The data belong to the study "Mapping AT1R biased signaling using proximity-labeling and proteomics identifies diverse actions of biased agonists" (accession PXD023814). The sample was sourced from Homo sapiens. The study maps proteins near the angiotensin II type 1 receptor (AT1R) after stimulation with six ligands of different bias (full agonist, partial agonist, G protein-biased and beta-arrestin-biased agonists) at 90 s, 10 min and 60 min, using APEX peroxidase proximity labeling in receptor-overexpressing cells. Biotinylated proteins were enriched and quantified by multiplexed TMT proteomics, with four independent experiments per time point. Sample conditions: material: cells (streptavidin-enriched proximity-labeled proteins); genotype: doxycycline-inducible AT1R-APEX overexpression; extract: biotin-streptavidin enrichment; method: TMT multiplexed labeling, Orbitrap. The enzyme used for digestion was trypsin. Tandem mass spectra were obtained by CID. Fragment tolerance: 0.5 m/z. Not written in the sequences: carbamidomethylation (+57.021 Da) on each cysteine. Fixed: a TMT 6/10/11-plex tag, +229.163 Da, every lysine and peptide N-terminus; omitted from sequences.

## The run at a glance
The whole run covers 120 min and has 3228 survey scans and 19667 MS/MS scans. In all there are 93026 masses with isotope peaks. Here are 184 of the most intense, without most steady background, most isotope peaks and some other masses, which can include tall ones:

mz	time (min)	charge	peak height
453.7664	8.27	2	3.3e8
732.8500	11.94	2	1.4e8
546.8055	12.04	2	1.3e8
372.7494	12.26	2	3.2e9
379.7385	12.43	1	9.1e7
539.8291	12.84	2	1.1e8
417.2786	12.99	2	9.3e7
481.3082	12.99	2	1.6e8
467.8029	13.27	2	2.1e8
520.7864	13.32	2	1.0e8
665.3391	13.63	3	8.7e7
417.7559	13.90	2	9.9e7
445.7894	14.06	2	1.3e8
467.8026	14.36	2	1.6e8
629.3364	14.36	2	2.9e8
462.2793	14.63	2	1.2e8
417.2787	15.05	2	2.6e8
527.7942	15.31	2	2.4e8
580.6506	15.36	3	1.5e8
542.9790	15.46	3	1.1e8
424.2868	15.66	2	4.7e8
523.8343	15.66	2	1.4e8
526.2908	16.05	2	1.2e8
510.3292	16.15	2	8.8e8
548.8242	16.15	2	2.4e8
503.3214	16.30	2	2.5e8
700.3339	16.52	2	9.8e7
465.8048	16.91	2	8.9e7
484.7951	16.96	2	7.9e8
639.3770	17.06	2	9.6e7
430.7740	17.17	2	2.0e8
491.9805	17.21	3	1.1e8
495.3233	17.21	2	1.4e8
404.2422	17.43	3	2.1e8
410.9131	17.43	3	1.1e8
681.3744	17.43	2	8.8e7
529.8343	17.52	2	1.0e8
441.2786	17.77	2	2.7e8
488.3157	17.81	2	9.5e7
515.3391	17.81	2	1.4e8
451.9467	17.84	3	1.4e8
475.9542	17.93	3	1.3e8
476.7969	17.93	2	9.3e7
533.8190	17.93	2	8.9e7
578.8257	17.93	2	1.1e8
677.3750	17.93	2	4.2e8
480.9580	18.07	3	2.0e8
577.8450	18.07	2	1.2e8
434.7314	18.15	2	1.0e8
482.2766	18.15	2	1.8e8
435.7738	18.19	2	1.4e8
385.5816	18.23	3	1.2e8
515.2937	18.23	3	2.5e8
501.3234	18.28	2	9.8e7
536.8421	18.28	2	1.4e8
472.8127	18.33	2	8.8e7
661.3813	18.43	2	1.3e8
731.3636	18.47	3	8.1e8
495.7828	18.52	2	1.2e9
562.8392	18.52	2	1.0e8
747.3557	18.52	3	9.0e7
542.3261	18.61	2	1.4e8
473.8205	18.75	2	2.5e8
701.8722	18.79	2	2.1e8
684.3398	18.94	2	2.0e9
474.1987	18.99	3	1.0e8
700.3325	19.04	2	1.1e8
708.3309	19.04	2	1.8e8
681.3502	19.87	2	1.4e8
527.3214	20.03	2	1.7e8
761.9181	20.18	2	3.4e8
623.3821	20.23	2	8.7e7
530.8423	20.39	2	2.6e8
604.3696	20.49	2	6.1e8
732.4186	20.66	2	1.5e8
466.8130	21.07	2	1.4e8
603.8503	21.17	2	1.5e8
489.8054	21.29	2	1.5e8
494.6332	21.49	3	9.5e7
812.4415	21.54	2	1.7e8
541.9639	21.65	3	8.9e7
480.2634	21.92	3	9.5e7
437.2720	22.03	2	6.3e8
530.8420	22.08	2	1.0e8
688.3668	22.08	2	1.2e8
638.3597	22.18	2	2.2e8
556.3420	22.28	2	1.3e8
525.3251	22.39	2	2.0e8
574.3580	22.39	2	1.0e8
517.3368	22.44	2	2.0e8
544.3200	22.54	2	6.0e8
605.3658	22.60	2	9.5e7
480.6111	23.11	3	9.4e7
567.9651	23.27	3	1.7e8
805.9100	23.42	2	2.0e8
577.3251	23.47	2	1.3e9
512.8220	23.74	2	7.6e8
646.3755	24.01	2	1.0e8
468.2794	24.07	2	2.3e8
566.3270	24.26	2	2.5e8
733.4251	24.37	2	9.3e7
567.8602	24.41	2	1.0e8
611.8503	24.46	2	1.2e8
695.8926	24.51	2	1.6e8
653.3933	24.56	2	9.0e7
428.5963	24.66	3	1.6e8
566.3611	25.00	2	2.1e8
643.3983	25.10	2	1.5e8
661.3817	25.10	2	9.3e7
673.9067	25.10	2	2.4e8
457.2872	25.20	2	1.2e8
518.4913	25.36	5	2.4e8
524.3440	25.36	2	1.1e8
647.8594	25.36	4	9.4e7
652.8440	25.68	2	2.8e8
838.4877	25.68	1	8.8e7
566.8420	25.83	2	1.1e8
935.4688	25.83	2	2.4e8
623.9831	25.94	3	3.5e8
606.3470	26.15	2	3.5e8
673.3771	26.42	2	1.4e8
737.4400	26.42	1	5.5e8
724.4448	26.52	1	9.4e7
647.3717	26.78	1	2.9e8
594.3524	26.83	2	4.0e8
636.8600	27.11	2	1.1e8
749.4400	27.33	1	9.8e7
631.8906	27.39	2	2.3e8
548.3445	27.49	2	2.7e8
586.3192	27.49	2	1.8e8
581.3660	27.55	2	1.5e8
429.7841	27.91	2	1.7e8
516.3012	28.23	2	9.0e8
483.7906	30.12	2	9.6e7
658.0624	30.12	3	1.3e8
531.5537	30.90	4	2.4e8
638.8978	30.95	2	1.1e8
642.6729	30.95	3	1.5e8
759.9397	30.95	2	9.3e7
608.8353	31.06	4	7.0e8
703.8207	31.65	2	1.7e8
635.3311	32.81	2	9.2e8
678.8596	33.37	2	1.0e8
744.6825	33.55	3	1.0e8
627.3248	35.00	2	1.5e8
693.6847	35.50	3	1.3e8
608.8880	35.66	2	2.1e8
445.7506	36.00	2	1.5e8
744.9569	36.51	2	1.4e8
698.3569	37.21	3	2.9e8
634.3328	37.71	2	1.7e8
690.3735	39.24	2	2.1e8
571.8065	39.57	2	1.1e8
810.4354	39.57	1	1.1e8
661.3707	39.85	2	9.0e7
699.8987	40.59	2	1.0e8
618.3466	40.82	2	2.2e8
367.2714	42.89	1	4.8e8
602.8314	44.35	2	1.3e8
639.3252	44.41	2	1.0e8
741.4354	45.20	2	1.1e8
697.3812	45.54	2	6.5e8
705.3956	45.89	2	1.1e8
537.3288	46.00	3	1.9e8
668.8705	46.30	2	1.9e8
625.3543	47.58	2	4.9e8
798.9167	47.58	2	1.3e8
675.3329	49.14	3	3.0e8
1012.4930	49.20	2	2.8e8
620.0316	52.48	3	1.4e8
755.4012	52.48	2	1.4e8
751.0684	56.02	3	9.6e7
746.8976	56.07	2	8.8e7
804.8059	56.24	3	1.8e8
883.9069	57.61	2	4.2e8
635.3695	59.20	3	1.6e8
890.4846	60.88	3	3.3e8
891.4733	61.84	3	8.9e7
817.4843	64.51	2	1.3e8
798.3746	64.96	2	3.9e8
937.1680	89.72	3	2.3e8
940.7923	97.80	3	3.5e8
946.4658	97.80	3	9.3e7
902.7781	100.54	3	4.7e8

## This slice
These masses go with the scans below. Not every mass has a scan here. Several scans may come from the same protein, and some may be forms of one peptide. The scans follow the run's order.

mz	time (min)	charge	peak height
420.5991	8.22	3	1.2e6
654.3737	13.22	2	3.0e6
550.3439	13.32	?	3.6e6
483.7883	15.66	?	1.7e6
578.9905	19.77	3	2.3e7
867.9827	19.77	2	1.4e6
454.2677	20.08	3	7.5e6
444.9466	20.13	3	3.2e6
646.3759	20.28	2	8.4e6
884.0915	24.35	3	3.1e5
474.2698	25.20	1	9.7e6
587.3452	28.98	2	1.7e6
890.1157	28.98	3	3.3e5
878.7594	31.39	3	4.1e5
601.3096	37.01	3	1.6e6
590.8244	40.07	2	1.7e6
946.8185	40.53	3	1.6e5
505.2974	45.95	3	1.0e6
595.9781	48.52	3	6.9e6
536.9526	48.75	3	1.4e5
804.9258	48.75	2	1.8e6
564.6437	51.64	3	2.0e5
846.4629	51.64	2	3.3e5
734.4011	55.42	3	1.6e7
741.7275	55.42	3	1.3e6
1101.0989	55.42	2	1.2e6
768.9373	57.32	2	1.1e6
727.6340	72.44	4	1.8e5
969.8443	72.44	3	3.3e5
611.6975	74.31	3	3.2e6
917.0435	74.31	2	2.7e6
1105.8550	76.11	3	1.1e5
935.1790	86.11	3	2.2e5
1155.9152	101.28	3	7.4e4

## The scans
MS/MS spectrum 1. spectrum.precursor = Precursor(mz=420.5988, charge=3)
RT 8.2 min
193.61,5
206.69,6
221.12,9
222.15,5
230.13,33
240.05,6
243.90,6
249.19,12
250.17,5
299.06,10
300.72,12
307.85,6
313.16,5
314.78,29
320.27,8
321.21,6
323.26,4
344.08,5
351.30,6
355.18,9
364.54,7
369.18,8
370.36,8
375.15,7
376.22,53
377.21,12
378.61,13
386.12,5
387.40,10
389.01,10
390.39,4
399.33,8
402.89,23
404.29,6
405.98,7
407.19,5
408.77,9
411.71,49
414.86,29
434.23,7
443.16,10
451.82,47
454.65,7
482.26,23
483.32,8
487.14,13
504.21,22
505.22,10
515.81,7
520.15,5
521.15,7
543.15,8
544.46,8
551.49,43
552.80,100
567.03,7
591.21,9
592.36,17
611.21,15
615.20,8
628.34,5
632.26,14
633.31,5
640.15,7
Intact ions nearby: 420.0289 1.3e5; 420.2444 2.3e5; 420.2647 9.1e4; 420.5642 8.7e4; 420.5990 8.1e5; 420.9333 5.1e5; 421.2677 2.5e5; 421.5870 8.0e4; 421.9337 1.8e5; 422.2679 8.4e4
Assigned peaks:
- y1+ +K, 376.22
- y3+ +GA, 504.21
- b1+ +R, 386.12
- b2+ +G, 443.16
- b5++ +AIE, 378.61
- y1+ iso1, 377.21
- y3+ iso1, 505.22
Leading candidate: RGAIEGAK (confidence 0.90)

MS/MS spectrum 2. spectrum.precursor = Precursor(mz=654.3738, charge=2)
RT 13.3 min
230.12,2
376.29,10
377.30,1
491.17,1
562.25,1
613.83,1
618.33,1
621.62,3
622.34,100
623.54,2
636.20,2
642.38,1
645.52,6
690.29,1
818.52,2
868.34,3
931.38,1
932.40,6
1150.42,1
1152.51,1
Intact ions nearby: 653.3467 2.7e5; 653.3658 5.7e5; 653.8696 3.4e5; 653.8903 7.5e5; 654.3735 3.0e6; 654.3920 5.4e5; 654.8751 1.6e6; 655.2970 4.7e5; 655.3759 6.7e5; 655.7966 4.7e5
Assigned peaks:
- y1+ +K, 376.29
- y3+ +AD, 562.25
- b3+ +M[+15.9949]LQ, 618.33
- b6+ +QAD, 932.40
- p-H2O++, 645.52
Leading candidate: M[+15.9949]LQQADK (confidence 0.99)

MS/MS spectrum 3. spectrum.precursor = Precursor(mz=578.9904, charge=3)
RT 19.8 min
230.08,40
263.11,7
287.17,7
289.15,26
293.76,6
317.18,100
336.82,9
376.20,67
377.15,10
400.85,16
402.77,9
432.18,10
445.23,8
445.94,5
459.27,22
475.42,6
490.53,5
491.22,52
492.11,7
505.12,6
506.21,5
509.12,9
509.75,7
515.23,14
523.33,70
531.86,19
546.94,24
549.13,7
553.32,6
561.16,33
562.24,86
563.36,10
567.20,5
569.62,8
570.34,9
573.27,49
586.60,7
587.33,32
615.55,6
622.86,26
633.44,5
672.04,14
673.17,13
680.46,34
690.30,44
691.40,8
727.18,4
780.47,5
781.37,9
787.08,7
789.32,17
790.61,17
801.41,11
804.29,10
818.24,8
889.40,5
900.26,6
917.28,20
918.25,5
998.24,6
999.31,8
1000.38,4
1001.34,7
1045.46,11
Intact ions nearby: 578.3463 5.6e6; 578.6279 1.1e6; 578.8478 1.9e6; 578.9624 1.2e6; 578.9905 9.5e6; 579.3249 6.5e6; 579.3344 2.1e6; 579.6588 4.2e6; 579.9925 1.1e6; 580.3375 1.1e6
Compared with scan 2, the neutral mass is about 427.22 Da heavier. Shared peaks include that scan's y1+ and y3+. Moved by the same mass: scan 2's b3+ to 1045.46 (b7+ here).
Assigned peaks:
- y1+ +K, 376.20
- y2+ +D, 491.22
- y3+ +A, 562.24
- y4+ +Q, 690.30
- y5+ +Q, 818.24
- y7++ +ML, 531.86
- b3++ +RAE, 293.76
- b5+ +SM, 804.29
- b5++, 402.77
- b6+ +L, 917.28
- b6++, 459.27
- b7+ +Q, 1045.46
- b7++, 523.33
- b8++ +Q, 587.33
- b9++ +A, 622.86
- b10++ +D, 680.46
- y5-H2O++, 400.85
- p-H2O+++, 573.27
- y1+ iso1, 377.15
- y2+ iso1, 492.11
- y3+ iso1, 563.36
- y4+ iso1, 691.40
- b6+ iso1, 918.25
Leading candidate: RAESMLQQADK (confidence 0.99)

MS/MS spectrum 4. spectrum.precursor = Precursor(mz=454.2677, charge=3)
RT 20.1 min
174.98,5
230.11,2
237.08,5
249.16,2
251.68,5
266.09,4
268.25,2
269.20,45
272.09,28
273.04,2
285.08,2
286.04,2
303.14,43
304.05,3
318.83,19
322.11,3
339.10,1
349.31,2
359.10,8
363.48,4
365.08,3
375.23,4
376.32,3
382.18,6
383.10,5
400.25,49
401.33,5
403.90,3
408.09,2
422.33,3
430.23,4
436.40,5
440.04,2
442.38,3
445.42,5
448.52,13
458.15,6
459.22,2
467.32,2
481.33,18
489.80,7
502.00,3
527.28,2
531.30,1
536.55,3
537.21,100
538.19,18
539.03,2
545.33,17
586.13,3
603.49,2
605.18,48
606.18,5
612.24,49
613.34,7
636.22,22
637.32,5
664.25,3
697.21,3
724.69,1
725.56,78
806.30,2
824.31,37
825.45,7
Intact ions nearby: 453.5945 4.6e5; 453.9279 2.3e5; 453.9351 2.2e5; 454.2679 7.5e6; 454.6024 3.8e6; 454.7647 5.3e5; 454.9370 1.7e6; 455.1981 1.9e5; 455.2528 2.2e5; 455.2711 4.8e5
Assigned peaks:
- y1+ +R, 174.98
- y2+ +P, 272.09
- y3+ +Q, 400.25
- y4+ +H, 537.21
- y4++, 269.20
- y5+ +V, 636.22
- y5++, 318.83
- y6++ +L, 375.23
- b1+ +E, 359.10
- b2+ +V, 458.15
- b4+ +PG, 612.24
- b6+ +LV, 824.31
- b7++ +H, 481.33
- b8++ +Q, 545.33
- a2+, 430.23
- p-H2O+++, 448.52
- y3+ iso1, 401.33
- b2+ iso1, 459.22
- y4+ iso1, 538.19
- b4+ iso1, 613.34
- y5+ iso1, 637.32
- b6+ iso1, 825.45
Leading candidate: EVPGLVHQPR (confidence 0.99)

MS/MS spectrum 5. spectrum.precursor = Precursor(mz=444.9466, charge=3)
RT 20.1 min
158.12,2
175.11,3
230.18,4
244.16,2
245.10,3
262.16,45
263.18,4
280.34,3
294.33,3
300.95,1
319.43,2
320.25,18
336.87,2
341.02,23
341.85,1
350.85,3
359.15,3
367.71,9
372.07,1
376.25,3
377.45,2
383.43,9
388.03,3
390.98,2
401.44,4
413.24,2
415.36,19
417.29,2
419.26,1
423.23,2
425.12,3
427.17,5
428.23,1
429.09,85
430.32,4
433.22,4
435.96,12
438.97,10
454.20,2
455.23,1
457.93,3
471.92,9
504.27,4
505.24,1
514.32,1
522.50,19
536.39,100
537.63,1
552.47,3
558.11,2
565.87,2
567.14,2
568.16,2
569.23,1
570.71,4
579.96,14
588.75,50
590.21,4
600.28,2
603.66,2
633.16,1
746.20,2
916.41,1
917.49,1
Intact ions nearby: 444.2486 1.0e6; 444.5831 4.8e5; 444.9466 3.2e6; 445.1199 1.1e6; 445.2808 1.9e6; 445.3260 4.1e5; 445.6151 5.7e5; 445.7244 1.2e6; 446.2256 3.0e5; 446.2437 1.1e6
Assigned peaks:
- y1+ +R, 175.11
- y2+ +S, 262.16
- y4+ +LE, 504.27
- b1++ +K, 294.33
- b2++ +L, 350.85
- b3++ +E, 415.36
- b4++ +L, 471.92
- b5++ +E, 536.39
- b6++ +S, 579.96
- y1-NH3+, 158.12
- y2-NH3+, 245.10
- p-H2O+++, 438.97
- y4+ iso1, 505.24
Leading candidate: KLELESR (confidence 0.99)

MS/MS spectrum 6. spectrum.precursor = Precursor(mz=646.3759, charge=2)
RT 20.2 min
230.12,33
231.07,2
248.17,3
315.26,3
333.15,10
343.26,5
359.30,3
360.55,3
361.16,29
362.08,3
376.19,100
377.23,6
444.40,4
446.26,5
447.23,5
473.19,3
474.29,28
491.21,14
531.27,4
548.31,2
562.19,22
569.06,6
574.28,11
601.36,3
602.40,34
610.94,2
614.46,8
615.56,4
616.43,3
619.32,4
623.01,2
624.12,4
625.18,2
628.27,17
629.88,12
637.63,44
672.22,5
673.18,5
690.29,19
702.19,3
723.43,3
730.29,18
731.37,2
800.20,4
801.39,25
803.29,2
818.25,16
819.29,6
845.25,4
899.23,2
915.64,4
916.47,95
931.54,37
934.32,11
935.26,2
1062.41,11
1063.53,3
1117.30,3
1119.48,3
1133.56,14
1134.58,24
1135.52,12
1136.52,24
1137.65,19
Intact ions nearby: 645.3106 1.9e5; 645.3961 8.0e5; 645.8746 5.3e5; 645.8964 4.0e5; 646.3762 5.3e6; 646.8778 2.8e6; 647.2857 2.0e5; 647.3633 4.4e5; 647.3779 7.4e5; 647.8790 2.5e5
Relative to scan 2, the neutral mass is about 16.00 Da lighter. Shared peaks include that scan's y1+ and y3+. Shifted by that mass: scan 2's b3+ to 602.40, b6+ to 916.47.
Assigned peaks:
- y1+ +K, 376.19
- y2+ +D, 491.21
- y3+ +A, 562.19
- y4+ +Q, 690.29
- y5+ +Q, 818.25
- y6+ +L, 931.54
- b1+ +M, 361.16
- b2+ +L, 474.29
- b3+ +Q, 602.40
- b4+ +Q, 730.29
- b5+ +A, 801.39
- b6+ +D, 916.47
- y1-NH3+, 359.30
- y2-H2O+, 473.19
- y4-H2O+, 672.22
- b6-NH3+, 899.23
- a1+, 333.15
- a2+, 446.26
- a3+, 574.28
- p-H2O++, 637.63
- b1+ iso1, 362.08
- y1+ iso1, 377.23
- b4+ iso1, 731.37
- y5+ iso1, 819.29
Leading candidate: MLQQADK (confidence 0.99)

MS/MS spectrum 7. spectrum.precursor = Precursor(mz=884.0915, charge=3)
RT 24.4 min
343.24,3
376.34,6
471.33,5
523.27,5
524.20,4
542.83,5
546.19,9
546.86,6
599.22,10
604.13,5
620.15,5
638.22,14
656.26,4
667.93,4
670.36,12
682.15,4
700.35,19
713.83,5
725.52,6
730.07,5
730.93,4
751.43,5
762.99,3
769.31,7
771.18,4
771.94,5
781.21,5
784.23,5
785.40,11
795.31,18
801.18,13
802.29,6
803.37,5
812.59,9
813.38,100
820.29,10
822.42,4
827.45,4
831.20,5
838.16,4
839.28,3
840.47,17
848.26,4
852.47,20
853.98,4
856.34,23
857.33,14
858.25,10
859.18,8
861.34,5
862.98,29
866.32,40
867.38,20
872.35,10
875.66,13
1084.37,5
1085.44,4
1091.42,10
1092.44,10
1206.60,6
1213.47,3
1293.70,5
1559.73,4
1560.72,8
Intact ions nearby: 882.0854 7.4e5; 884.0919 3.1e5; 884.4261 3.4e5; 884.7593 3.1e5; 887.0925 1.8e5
Assigned peaks:
- y2+ +M[+15.9949]K, 523.27
- y3+ +D, 638.22
- y4+ +L, 751.43
- y5+ +D, 866.32
- y7+ +PQ, 1091.42
- y7++, 546.19
- y8+ +D, 1206.60
- b5+, 801.18
- b8+ +GPE, 1084.37
- b13+, 1559.73
- b11-H2O++, 670.36
- b12-H2O++, 713.83
- b14-H2O++ or b14-NH3++, 820.29
- b5+ iso1, 802.29
- y5+ iso1, 867.38
Leading candidate: EENQAGPEATTSDPQDLDM[+15.9949]K (confidence 0.99)

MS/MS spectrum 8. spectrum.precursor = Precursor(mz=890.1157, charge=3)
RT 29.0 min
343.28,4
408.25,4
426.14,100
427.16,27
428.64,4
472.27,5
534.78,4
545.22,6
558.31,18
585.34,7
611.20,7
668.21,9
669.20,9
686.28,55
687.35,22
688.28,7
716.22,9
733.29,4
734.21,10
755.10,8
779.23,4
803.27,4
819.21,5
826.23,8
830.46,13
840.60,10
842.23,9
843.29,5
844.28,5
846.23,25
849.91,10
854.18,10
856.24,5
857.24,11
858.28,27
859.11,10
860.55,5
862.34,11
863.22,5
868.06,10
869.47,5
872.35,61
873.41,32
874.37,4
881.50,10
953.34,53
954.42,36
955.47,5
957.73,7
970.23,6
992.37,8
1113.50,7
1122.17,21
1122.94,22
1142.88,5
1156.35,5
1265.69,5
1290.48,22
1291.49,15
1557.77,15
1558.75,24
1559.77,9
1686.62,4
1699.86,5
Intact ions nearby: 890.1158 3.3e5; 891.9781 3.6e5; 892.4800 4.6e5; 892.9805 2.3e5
Assigned peaks:
- y4+, 426.14
- y6+ +GQ, 611.20
- y7+ +G, 668.21
- y8+ +S, 755.10
- y9+ +S, 842.23
- y10+ +Q, 970.23
- y12+ +SV, 1156.35
- y17++, 858.28
- b3+ +SLQ, 558.31
- b4+ +Q, 686.28
- b7+ +PGL, 953.34
- b10+ +PSQ, 1265.69
- b16++, 957.73
- b20++, 1122.17
- y4-H2O+, 408.25
- b4-NH3+, 669.20
- b6+ or b14-H2O++, 840.60
- y4+ iso1, 427.16
- b4+ iso1, 687.35
- y9+ iso1, 843.29
- b7+ iso1, 954.42
Leading candidate: SLQQPGLPSQSCSVQSSGGQPPGR (confidence 0.99)

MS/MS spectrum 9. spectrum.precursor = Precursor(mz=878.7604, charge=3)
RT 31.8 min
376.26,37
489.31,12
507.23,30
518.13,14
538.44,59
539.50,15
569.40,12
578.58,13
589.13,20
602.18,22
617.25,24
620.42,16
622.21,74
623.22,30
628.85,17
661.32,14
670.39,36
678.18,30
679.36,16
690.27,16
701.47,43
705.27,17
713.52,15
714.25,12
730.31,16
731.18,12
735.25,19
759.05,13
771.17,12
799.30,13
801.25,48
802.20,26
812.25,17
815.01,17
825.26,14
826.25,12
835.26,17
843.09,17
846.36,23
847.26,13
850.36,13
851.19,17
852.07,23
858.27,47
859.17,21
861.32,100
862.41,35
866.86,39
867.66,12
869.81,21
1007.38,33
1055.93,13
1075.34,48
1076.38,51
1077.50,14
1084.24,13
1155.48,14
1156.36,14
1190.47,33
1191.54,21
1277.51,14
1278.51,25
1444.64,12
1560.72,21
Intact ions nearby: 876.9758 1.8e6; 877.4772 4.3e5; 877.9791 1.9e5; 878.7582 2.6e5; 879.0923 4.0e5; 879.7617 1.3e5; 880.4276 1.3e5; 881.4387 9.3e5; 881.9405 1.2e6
Compared with scan 7, this peptide measures about 15.99 Da lighter. Shared peaks include scan 7's b5+. Moved by the same mass: scan 7's y2+ to 507.23, y3+ to 622.21, y4+ to 735.25, y5+ to 850.36, y7+ to 1075.34.
Assigned peaks:
- y1+ +K, 376.26
- y2+ +M, 507.23
- y3+ +D, 622.21
- y4+ +L, 735.25
- y5+ +D, 850.36
- y7+ +PQ, 1075.34
- y7++, 538.44
- y8+ +D, 1190.47
- y9+ +S, 1277.51
- y10++ +T, 690.27
- b3+ +EEN, 602.18
- b4+ +Q, 730.31
- b5+ +A, 801.25
- b6+ +G, 858.27
- b9+ +PEA, 1155.48
- b10++ +T, 628.85
- b12+ +TS, 1444.64
- b17++, 1007.38
- b11-H2O++, 670.39
- y3+ iso1, 623.22
- b5+ iso1, 802.20
- b6+ iso1, 859.17
- y8+ iso1, 1191.54
Leading candidate: EENQAGPEATTSDPQDLDMK (confidence 0.99)

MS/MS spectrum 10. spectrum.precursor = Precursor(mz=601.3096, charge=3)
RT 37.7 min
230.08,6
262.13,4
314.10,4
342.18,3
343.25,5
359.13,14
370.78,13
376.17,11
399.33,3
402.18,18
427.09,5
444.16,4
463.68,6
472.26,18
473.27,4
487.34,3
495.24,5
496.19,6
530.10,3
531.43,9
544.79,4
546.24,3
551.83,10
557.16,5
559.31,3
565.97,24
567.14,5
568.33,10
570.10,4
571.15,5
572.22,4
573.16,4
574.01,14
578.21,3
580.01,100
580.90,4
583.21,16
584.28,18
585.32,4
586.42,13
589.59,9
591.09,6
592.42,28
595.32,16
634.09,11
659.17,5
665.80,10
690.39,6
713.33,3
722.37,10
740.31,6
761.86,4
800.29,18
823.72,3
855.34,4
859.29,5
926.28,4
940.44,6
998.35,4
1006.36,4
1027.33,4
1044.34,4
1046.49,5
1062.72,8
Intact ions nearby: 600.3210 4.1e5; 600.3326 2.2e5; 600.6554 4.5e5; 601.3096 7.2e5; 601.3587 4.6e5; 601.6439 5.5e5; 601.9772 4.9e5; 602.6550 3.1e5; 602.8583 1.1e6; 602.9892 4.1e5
Assigned peaks:
- y2+ +SR, 262.13
- y3+ +P, 359.13
- y4+ +L, 472.26
- y6+ +HM, 740.31
- y6++, 370.78
- y7+ +D, 855.34
- y8++ +A, 463.68
- b3+ +AVS, 487.34
- b10++, 665.80
- b11++ or y6-H2O+, 722.37
- p-H2O+++, 595.32
- y4+ iso1, 473.27
Leading candidate: AVSM[+15.9949]LEADHMLPSR (confidence 0.99)

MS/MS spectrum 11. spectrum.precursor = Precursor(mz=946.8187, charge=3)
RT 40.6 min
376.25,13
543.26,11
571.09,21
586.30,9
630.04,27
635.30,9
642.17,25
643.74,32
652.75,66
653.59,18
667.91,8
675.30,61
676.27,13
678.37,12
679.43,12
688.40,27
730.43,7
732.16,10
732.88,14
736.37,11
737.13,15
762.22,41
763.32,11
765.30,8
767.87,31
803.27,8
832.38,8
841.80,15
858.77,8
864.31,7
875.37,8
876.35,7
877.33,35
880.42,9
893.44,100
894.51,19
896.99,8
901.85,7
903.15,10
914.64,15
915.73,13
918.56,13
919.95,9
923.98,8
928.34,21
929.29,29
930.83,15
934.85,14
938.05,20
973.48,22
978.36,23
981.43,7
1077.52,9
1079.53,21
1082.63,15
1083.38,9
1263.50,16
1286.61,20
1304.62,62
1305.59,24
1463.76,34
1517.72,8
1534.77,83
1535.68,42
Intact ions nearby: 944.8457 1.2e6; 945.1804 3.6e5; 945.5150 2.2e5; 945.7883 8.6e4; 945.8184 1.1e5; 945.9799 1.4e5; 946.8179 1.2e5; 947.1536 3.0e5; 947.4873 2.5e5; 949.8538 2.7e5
Assigned peaks:
- y1+ +K, 376.25
- y4+ +PTT, 675.30
- y5+ +S, 762.22
- y6+ +D, 877.33
- y7+ +T, 978.36
- y8+ +T, 1079.53
- y10+ +PQ, 1304.62
- y10++, 652.75
- y11++ +A, 688.40
- b4+, 678.37
- b5+ +S, 765.30
- b6+ +Q, 893.44
- b8+ +PS, 1077.52
- b10+ +GE, 1263.50
- b11++ +A, 667.91
- b12+ +E, 1463.76
- b12++, 732.16
- b13+ +A, 1534.77
- b13++, 767.87
- b15++ +PQ, 880.42
- b16++ +T, 930.83
- b17++ +T, 981.43
- b19++ +DS, 1082.63
- y10-H2O+, 1286.61
- y11-H2O++, 679.43
- b6-H2O+, 875.37
- b13-NH3+, 1517.72
- y17++ or b7-NH3+, 973.48
- y4+ iso1, 676.27
- y5+ iso1, 763.32
- b6+ iso1, 894.51
- y10+ iso1, 1305.59
- b13+ iso1, 1535.68
Leading candidate: SLFTSQPSGEAEAPQTTDSPTTK (confidence 0.99)

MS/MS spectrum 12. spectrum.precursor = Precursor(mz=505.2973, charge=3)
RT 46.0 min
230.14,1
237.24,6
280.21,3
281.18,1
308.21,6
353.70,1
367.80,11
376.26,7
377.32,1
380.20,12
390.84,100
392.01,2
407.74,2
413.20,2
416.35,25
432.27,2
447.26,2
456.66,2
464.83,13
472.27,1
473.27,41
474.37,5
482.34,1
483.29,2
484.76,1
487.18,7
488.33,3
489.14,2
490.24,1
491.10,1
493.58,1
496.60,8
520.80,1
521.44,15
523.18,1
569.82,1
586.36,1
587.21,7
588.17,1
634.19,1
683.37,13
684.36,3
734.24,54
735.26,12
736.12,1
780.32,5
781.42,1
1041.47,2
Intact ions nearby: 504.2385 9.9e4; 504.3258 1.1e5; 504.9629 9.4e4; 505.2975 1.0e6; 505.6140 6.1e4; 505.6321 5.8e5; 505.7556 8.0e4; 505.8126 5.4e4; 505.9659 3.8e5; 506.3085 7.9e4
Assigned peaks:
- y1+ +K, 376.26
- y2+ +P, 473.27
- y4+ +PL, 683.37
- y5+ +P, 780.32
- y5++, 390.84
- b3+ +ENN, 587.21
- b4+ +F, 734.24
- b4++, 367.80
- b5++ +P, 416.35
- b6++ +P, 464.83
- y7++ or b7++, 521.44
- y1+ iso1, 377.32
- y2+ iso1, 474.37
- b3+ iso1, 588.17
- y4+ iso1, 684.36
- b4+ iso1, 735.26
- y5+ iso1, 781.42
Leading candidate: ENNFPPLPK (confidence 0.99)

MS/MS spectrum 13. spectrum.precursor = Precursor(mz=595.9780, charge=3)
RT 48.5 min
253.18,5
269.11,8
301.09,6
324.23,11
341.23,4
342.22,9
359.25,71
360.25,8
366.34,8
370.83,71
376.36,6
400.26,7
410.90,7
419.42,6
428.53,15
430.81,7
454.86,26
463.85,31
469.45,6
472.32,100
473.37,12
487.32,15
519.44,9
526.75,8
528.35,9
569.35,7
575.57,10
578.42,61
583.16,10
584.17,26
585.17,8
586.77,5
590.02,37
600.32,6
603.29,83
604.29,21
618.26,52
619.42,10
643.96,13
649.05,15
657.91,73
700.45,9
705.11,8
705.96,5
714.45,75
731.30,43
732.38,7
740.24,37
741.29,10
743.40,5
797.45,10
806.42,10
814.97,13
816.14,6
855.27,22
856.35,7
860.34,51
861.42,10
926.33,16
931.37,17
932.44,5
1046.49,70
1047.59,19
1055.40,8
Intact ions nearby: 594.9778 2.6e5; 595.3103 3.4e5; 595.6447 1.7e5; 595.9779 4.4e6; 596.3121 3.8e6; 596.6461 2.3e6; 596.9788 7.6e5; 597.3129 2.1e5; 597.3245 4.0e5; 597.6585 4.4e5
Compared with scan 10, the neutral mass is about 15.99 Da lighter. Shared peaks include scan 10's b3+, y3+, y4+, y6+, y6++, y7+ and y8++. Shifted by that mass, divided by the ion's charge: scan 10's b10++ to 657.91.
Assigned peaks:
- y3+ +PSR, 359.25
- y4+ +L, 472.32
- y5+ +M, 603.29
- y6+ +H, 740.24
- y6++, 370.83
- y7+ +D, 855.27
- y8+ +A, 926.33
- y8++, 463.85
- y9+ +E, 1055.40
- y9++, 528.35
- y13++, 743.40
- b1+ +A, 301.09
- b2+ +V, 400.26
- b3+ +S, 487.32
- b4+ +M, 618.26
- b5+ +L, 731.30
- b6+ +E, 860.34
- b7+ +A, 931.37
- b8+ +D, 1046.49
- b10++ +HM, 657.91
- b11++ +L, 714.45
- b13++ +PS, 806.42
- y8-H2O++, 454.86
- b4-H2O+, 600.32
- b9-H2O++, 583.16
- b13-H2O++, 797.45
- p-H2O+++, 590.02
- y3+ iso1, 360.25
- y4+ iso1, 473.37
- y5+ iso1, 604.29
- b4+ iso1, 619.42
- b5+ iso1, 732.38
- y6+ iso1, 741.29
- y7+ iso1, 856.35
- b6+ iso1, 861.42
- b7+ iso1, 932.44
- b8+ iso1, 1047.59
Leading candidate: AVSMLEADHMLPSR (confidence 0.99)

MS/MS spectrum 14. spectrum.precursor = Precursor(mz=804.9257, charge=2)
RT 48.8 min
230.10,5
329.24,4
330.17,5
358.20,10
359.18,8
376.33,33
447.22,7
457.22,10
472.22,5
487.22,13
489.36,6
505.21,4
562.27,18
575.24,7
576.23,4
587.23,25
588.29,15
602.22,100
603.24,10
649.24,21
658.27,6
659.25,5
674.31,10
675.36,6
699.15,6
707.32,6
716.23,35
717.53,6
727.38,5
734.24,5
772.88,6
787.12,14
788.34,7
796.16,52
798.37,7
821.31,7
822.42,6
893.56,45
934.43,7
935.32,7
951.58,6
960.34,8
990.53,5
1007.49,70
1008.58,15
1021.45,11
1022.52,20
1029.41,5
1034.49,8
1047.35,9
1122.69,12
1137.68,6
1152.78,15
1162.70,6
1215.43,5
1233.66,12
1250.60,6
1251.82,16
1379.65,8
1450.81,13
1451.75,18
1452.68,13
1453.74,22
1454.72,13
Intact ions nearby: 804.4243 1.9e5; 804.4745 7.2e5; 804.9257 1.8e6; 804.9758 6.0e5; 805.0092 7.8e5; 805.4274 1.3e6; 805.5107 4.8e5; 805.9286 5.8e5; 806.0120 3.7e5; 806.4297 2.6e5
Assigned peaks:
- y1+ +K, 376.33
- y2+ +W, 562.27
- y3+ +S, 649.24
- y5+ +PF, 893.56
- y5++, 447.22
- y6+ +N, 1007.49
- y7+ +D, 1122.69
- y8+ +E, 1251.82
- b1+ +Q, 358.20
- b2+ +E, 487.22
- b3+ +D, 602.22
- b4+ +N, 716.23
- b6+ +PF, 960.34
- b7+ +S, 1047.35
- b8+ +W, 1233.66
- y6-NH3+, 990.53
- b4-NH3+, 699.15
- b7-H2O+, 1029.41
- b8-H2O+, 1215.43
- a1+, 330.17
- p-H2O++, 796.16
- b3+ iso1, 603.24
- y6+ iso1, 1008.58
Leading candidate: QEDNPFSWK (confidence 0.99)

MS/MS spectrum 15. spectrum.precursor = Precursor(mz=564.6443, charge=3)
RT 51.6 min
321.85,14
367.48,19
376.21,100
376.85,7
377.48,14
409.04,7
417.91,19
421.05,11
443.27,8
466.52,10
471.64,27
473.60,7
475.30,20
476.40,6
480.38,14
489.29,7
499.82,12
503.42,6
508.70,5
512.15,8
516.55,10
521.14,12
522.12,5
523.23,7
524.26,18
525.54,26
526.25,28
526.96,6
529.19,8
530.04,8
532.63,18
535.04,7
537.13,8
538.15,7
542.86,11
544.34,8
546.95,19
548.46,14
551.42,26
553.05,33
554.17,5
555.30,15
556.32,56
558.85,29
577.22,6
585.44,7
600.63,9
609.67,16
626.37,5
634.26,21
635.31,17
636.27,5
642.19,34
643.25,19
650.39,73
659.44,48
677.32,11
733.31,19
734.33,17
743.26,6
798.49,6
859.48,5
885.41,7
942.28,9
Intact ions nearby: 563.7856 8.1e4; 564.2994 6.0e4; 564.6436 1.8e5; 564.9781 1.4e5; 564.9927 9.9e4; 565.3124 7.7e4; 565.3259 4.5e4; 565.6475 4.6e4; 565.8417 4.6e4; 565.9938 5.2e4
Assigned peaks:
- y5+, 642.19
- y5++, 321.85
- y6+ +T, 743.26
- y8++ +TD, 480.38
- y9++ +V, 530.04
- b3+ +GFS, 521.14
- b4+ +I, 634.26
- b5+ +V, 733.31
- b6++ +T, 417.91
- b7++ +D, 475.30
- p-H2O+++, 558.85
- b3+ iso1, 522.12
- y5+ iso1, 643.25
Leading candidate: GFSIVTDTPELQR (confidence 0.90)

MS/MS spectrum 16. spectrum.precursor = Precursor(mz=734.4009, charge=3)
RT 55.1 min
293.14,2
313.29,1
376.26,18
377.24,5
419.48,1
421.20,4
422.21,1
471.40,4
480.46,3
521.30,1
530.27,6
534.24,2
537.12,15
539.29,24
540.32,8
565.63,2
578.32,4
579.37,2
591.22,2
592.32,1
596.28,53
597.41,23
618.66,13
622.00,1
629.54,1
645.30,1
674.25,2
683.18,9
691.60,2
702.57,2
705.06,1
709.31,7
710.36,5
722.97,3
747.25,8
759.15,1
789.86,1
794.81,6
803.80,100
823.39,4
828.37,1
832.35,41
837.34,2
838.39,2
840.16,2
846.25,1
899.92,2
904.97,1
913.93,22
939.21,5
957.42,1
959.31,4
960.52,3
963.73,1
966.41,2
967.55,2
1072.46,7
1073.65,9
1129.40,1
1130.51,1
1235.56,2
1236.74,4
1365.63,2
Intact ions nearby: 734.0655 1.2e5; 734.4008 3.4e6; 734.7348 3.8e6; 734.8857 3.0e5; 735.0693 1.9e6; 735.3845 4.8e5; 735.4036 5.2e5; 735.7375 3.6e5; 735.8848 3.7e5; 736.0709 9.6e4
Assigned peaks:
- y1+ +K, 376.26
- y2+ +Y, 539.29
- y3+ +G, 596.28
- y4+ +L, 709.31
- y5+ +Q, 837.34
- b8+, 959.31
- b8++, 480.46
- b9+ +L, 1072.46
- b9++, 537.12
- b10+ +Y, 1235.56
- b10++, 618.66
- b11++ +E, 683.18
- b12++ +Q, 747.25
- b13++ +L, 803.80
- b14++ +G, 832.35
- b15++ +Y, 913.93
- y3-H2O+, 578.32
- b8-H2O++, 471.40
- y1+ iso1, 377.24
- y2+ iso1, 540.32
- y3-H2O+ iso1, 579.37
- y3+ iso1, 597.41
Leading candidate: TANEGGSLLYEQLGYK (confidence 0.99)

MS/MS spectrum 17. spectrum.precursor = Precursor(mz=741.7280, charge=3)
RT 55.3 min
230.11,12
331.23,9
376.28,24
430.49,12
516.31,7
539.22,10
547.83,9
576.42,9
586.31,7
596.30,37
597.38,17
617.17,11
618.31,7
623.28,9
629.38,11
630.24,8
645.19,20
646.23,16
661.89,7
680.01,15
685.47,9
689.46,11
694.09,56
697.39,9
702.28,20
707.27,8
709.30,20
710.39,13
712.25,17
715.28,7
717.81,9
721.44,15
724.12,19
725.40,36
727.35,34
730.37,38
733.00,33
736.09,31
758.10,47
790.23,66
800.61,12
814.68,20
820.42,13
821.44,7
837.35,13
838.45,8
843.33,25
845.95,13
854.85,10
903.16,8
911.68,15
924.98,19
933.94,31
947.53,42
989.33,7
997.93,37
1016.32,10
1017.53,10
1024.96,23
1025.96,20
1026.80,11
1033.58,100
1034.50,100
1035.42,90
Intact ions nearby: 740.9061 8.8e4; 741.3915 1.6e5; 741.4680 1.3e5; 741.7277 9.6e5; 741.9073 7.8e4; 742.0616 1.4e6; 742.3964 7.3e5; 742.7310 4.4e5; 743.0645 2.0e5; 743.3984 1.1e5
Relative to scan 16, this peptide measures about 21.98 Da heavier. The peaks in common include that scan's y1+, y2+, y3+, y4+ and y5+. Shifted by that mass, divided by the ion's charge: that scan's b11++ to 694.09, b12++ to 758.10, b13++ to 814.68, b14++ to 843.33.
Assigned peaks:
- y1+ +K, 376.28
- y2+ +Y, 539.22
- y3+ +G, 596.30
- y4+ +L, 709.30
- y5+ +Q, 837.35
- y7++ +YE[+21.9819], 576.42
- y9++ +LL, 689.46
- y10++ +S, 733.00
- y12++ +GG, 790.23
- y13++ +E, 854.85
- y14++ +N, 911.68
- b1+ +T, 331.23
- b3+ +AN, 516.31
- b4+ +E, 645.19
- b5+ +G, 702.28
- b11++, 694.09
- b12++ +Q, 758.10
- b13++ +L, 814.68
- b14++ +G, 843.33
- y5-NH3+, 820.42
- y3+ iso1, 597.38
- y5-NH3+ iso1, 821.44
- y5+ iso1, 838.45
Leading candidate: TANEGGSLLYEQLGYK, carrying a sodium ion in place of a proton (+21.982 Da) at an undetermined site (confidence 0.90)

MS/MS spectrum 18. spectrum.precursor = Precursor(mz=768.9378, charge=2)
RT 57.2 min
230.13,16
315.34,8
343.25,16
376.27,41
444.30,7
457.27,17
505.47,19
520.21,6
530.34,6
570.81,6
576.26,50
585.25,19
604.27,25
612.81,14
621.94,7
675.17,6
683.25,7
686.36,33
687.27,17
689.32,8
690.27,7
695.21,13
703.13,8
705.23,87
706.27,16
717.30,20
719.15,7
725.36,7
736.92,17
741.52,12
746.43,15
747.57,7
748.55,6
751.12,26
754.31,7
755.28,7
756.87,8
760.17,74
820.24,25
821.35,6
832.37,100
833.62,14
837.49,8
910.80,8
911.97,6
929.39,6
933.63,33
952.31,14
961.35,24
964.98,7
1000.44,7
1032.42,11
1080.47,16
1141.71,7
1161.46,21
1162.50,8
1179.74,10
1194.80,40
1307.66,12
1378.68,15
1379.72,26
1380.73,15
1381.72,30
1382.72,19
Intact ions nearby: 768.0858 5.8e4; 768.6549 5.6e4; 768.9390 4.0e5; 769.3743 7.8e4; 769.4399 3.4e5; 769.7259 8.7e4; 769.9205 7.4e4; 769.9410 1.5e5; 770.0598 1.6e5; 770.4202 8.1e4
Assigned peaks:
- y1+ +K, 376.27
- y2+ +E, 505.47
- y4+ +EA, 705.23
- y5+ +D, 820.24
- y6+ +L, 933.63
- y7+ +F, 1080.47
- y8+ +N, 1194.80
- b1+ +L, 343.25
- b2+ +N, 457.27
- b3+ +F, 604.27
- b4+ +L, 717.30
- b5+ +D, 832.37
- b6+ +E, 961.35
- b7+ +A, 1032.42
- b8+ +E, 1161.46
- a1+, 315.34
- a4+, 689.32
- y3+ or a3+, 576.26
- p-H2O++, 760.17
- y4+ iso1, 706.27
- y5+ iso1, 821.35
- b8+ iso1, 1162.50
Leading candidate: LNFLDEAEK (confidence 0.99)

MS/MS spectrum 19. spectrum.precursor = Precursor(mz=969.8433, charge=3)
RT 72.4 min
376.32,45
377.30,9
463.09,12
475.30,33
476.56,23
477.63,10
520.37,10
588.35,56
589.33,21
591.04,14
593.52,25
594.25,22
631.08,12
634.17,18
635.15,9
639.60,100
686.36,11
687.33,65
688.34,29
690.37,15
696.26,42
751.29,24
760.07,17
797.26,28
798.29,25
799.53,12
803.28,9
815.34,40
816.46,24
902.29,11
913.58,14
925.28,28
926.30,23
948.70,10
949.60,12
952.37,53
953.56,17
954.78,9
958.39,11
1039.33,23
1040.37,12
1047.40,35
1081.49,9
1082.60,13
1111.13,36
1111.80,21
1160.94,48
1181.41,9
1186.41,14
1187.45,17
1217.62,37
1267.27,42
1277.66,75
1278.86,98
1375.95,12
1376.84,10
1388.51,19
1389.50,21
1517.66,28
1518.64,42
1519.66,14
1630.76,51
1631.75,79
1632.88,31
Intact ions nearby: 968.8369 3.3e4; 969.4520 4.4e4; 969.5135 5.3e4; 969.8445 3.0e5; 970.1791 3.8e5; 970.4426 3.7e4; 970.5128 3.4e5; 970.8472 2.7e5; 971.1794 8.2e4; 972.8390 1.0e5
Assigned peaks:
- y1+ +K, 376.32
- y2+ +V, 475.30
- y3+ +L, 588.35
- y4+ +V, 687.33
- y5+ +Q, 815.34
- y6+ +H, 952.37
- y7+ +E, 1081.49
- y8++ +V, 591.04
- y9+ +P, 1277.66
- y9++, 639.60
- y10++ +I, 696.26
- b3+ +PCF, 634.17
- b4+ +Y, 797.26
- b5+ +Q, 925.28
- b6+ +N, 1039.33
- b6++, 520.37
- b7+ +F, 1186.41
- b9+ +SD, 1388.51
- b10+ +E, 1517.66
- b11+ +I, 1630.76
- b15++, 1047.40
- b16++ +Q, 1111.13
- b17++ +V, 1160.94
- y1+ iso1, 377.30
- y3+ iso1, 589.33
- b3+ iso1, 635.15
- y4+ iso1, 688.34
- y5+ iso1, 816.46
- y6+ iso1, 953.56
- b6+ iso1, 1040.37
Leading candidate: PCFYQNFSDEIPVEHQVLVK (confidence 0.99)

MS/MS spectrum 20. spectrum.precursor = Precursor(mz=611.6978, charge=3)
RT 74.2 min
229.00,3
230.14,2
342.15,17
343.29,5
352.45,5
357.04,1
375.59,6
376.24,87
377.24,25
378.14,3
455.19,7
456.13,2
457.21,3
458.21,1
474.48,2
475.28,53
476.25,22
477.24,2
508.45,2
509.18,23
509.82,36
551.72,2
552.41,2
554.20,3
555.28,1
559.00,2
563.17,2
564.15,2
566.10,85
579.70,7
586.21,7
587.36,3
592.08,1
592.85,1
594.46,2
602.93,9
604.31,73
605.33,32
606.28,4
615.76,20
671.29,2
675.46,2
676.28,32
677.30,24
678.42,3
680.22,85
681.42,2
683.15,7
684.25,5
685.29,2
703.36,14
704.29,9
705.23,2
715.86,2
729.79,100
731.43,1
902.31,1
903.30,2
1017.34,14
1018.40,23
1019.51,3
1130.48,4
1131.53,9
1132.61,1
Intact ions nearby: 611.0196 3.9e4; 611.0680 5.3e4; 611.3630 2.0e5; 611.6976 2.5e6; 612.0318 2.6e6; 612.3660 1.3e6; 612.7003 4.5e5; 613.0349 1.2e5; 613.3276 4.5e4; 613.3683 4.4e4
Assigned peaks:
- y1+ +K, 376.24
- y2+ +V, 475.28
- y3+ +E, 604.31
- y4+ +V, 703.36
- b3+ +VYA, 563.17
- b4+ +L, 676.28
- b7+ +PED, 1017.34
- b7++, 509.18
- b8+ +L, 1130.48
- b8++, 566.10
- b9++ +V, 615.76
- b10++ +E, 680.22
- b11++ +V, 729.79
- y3-H2O+, 586.21
- y1+ iso1, 377.24
- y2+ iso1, 476.25
- y3+ iso1, 605.33
Leading candidate: VYALPEDLVEVK (confidence 0.90); or IYALPDDLVEVK (confidence 0.10)

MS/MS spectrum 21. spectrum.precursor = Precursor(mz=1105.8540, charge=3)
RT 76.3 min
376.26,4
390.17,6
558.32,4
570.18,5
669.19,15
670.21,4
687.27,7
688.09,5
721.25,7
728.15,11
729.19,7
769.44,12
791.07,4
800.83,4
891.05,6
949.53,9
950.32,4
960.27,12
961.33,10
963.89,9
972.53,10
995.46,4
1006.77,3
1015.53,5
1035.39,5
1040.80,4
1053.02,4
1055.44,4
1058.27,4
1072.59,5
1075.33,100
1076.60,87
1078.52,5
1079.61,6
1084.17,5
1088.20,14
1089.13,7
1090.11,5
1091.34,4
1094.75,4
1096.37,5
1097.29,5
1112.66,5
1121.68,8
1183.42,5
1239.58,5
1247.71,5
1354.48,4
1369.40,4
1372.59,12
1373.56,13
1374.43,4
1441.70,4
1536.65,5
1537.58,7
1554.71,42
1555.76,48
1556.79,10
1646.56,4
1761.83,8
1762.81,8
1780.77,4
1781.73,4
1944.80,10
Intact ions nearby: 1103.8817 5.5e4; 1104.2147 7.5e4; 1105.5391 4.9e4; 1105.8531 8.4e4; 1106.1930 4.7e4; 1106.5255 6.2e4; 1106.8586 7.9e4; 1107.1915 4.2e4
Assigned peaks:
- y7+, 728.15
- y10+ +PSY, 1075.33
- y13+ +PTV, 1372.59
- y16+ +PEY, 1761.83
- b3+ +EAQ, 558.32
- b4+ +Y, 721.25
- b6+ +NN, 949.53
- b7+ +F, 1096.37
- b8+ +S, 1183.42
- b10+ +GN, 1354.48
- b11+ +S, 1441.70
- b12+ +L, 1554.71
- b14+ +PE, 1780.77
- b15++ +Y, 972.53
- y9-H2O+, 960.27
- y18-NH3+, 1944.80
- b7-H2O+, 1078.52
- b12-H2O+, 1536.65
- b12-NH3+, 1537.58
- b15-H2O++ or b15-NH3++, 963.89
- y13+ iso1, 1373.56
- b12+ iso1, 1555.76
- y16+ iso1, 1762.81
- b14+ iso1, 1781.73
Leading candidate: EAQYNNFSGNSLPEYPTVPSYPGSGQWP (confidence 0.90)

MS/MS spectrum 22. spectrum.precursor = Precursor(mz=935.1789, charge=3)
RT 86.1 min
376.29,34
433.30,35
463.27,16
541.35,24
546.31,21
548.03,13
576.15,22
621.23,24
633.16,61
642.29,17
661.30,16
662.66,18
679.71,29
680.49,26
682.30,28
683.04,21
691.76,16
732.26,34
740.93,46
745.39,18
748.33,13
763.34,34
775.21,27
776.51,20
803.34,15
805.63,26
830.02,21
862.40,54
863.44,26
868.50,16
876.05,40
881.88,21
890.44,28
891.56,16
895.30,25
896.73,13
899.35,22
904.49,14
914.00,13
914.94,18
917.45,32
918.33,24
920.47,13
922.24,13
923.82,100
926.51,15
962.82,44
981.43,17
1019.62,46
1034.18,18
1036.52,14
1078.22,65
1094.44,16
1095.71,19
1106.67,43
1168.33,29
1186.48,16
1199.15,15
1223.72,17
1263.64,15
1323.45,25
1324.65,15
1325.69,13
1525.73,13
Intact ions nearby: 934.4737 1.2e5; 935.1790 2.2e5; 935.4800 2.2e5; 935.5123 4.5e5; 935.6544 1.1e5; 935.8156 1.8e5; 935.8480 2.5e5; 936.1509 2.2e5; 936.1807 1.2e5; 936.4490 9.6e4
Assigned peaks:
- y1+ +K, 376.29
- y2+ +G, 433.30
- y3+ +L, 546.31
- y4+ +D, 661.30
- y5+ +N, 775.21
- y6+ +S, 862.40
- y10+, 1323.45
- b3+ +VLV, 541.35
- b4+ +T, 642.29
- b6+ +PE, 868.50
- b7+ +L, 981.43
- b8+ +L, 1094.44
- b9+ +E, 1223.72
- b11++ +TG, 691.76
- b13++ +VE, 805.63
- b20++, 1186.48
- b11-H2O++, 682.30
- b16-H2O++, 962.82
- y6+ iso1, 863.44
Leading candidate: VLVTPELLETGVECTASNDLGK (confidence 0.99)

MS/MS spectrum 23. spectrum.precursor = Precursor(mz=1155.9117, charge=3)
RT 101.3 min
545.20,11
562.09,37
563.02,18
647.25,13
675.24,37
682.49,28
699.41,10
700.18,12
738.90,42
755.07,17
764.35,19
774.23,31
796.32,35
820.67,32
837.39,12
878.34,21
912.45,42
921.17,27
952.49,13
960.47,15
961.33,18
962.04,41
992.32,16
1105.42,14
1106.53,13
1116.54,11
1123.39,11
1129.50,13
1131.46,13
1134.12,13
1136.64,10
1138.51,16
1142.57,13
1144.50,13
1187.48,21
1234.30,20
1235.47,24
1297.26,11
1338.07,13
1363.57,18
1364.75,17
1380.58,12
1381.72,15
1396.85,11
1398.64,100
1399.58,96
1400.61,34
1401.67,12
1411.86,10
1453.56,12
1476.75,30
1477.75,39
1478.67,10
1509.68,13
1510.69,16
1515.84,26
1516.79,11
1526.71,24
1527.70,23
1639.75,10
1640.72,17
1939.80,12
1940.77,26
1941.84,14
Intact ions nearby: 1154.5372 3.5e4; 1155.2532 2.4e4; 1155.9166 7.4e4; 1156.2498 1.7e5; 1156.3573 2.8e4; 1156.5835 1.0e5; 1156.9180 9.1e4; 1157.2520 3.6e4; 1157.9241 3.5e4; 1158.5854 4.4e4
Assigned peaks:
- y6+, 562.09
- y7+ +L, 675.24
- y8+ +V, 774.23
- y10+ +SV, 960.47
- y14+, 1398.64
- y15+ +Q, 1526.71
- y15++, 764.35
- y21++, 1116.54
- b6+, 878.34
- b7+ +N, 992.32
- b8+ +L, 1105.42
- b10+ +EE, 1363.57
- b11+ +I, 1476.75
- b11++, 738.90
- b12+ +Y, 1639.75
- b15+ +NSV, 1939.80
- b21++, 1297.26
- y14-H2O+, 1380.58
- b15-H2O++, 961.33
- b18-H2O++, 1131.46
- y6+ iso1, 563.02
- b10+ iso1, 1364.75
- y14+ iso1, 1399.58
- y15+ iso1, 1527.70
Leading candidate: SVFDSLNLEEIYNSVQPDPESVVLGTDGGR (confidence 0.99)

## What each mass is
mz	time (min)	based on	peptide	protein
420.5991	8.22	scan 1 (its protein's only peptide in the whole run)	RGAIEGAK	MYO7A (rests on one peptide)
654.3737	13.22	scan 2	M[+15.9949]LQQADK	PLS3
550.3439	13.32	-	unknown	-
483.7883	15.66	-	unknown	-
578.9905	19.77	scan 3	RAESMLQQADK	PLS3
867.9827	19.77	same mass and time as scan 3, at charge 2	RAESMLQQADK	PLS3
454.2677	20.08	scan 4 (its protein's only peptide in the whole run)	EVPGLVHQPR	C1orf21 (rests on one peptide)
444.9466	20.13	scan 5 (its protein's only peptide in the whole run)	KLELESR	PALM3 (or a close relative) (rests on one peptide)
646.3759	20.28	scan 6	MLQQADK	PLS3
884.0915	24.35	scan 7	EENQAGPEATTSDPQDLDM[+15.9949]K	PALM
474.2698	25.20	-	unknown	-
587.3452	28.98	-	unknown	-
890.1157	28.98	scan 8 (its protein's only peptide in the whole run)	SLQQPGLPSQSCSVQSSGGQPPGR	CRTC2 (rests on one peptide)
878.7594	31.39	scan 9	EENQAGPEATTSDPQDLDMK	PALM
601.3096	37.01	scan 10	AVSM[+15.9949]LEADHMLPSR	PKP2
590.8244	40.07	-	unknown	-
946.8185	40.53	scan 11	SLFTSQPSGEAEAPQTTDSPTTK	PEAK1
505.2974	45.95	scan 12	ENNFPPLPK	SCAMP4
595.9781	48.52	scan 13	AVSMLEADHMLPSR	PKP2
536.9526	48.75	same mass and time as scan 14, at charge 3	QEDNPFSWK	SLC12A7
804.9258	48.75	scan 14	QEDNPFSWK	SLC12A7
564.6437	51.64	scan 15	GFSIVTDTPELQR	NEBL
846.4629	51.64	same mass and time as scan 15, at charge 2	GFSIVTDTPELQR	NEBL
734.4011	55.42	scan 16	TANEGGSLLYEQLGYK	SLC38A2
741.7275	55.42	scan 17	TANEGGSLLYEQLGYK, carrying a sodium ion in place of a proton (+21.982 Da) at an undetermined site	SLC38A2
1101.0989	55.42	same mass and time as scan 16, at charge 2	TANEGGSLLYEQLGYK	SLC38A2
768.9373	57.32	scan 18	LNFLDEAEK	EHBP1
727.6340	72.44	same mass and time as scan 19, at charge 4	PCFYQNFSDEIPVEHQVLVK	SCAMP4
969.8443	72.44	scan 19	PCFYQNFSDEIPVEHQVLVK	SCAMP4
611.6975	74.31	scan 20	VYALPEDLVEVK	PLS3
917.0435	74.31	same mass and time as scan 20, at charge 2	VYALPEDLVEVK	PLS3
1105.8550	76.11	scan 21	EAQYNNFSGNSLPEYPTVPSYPGSGQWP	SCAMP4
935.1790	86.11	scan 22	VLVTPELLETGVECTASNDLGK	MCAM
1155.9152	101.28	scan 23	SVFDSLNLEEIYNSVQPDPESVVLGTDGGR	SEC23IP

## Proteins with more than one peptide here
- Scans 2, 3, 6 and 20: 3 peptides of Plastin-3 (PLS3, P13797). These scans cover residues 336-346 and 600-611 of its 630 residues.
- Scans 12, 19 and 21: 3 peptides of Secretory carrier-associated membrane protein 4 (SCAMP4, Q969E2). These scans cover residues 5-13, 19-38 and 202-229 of its 229 residues.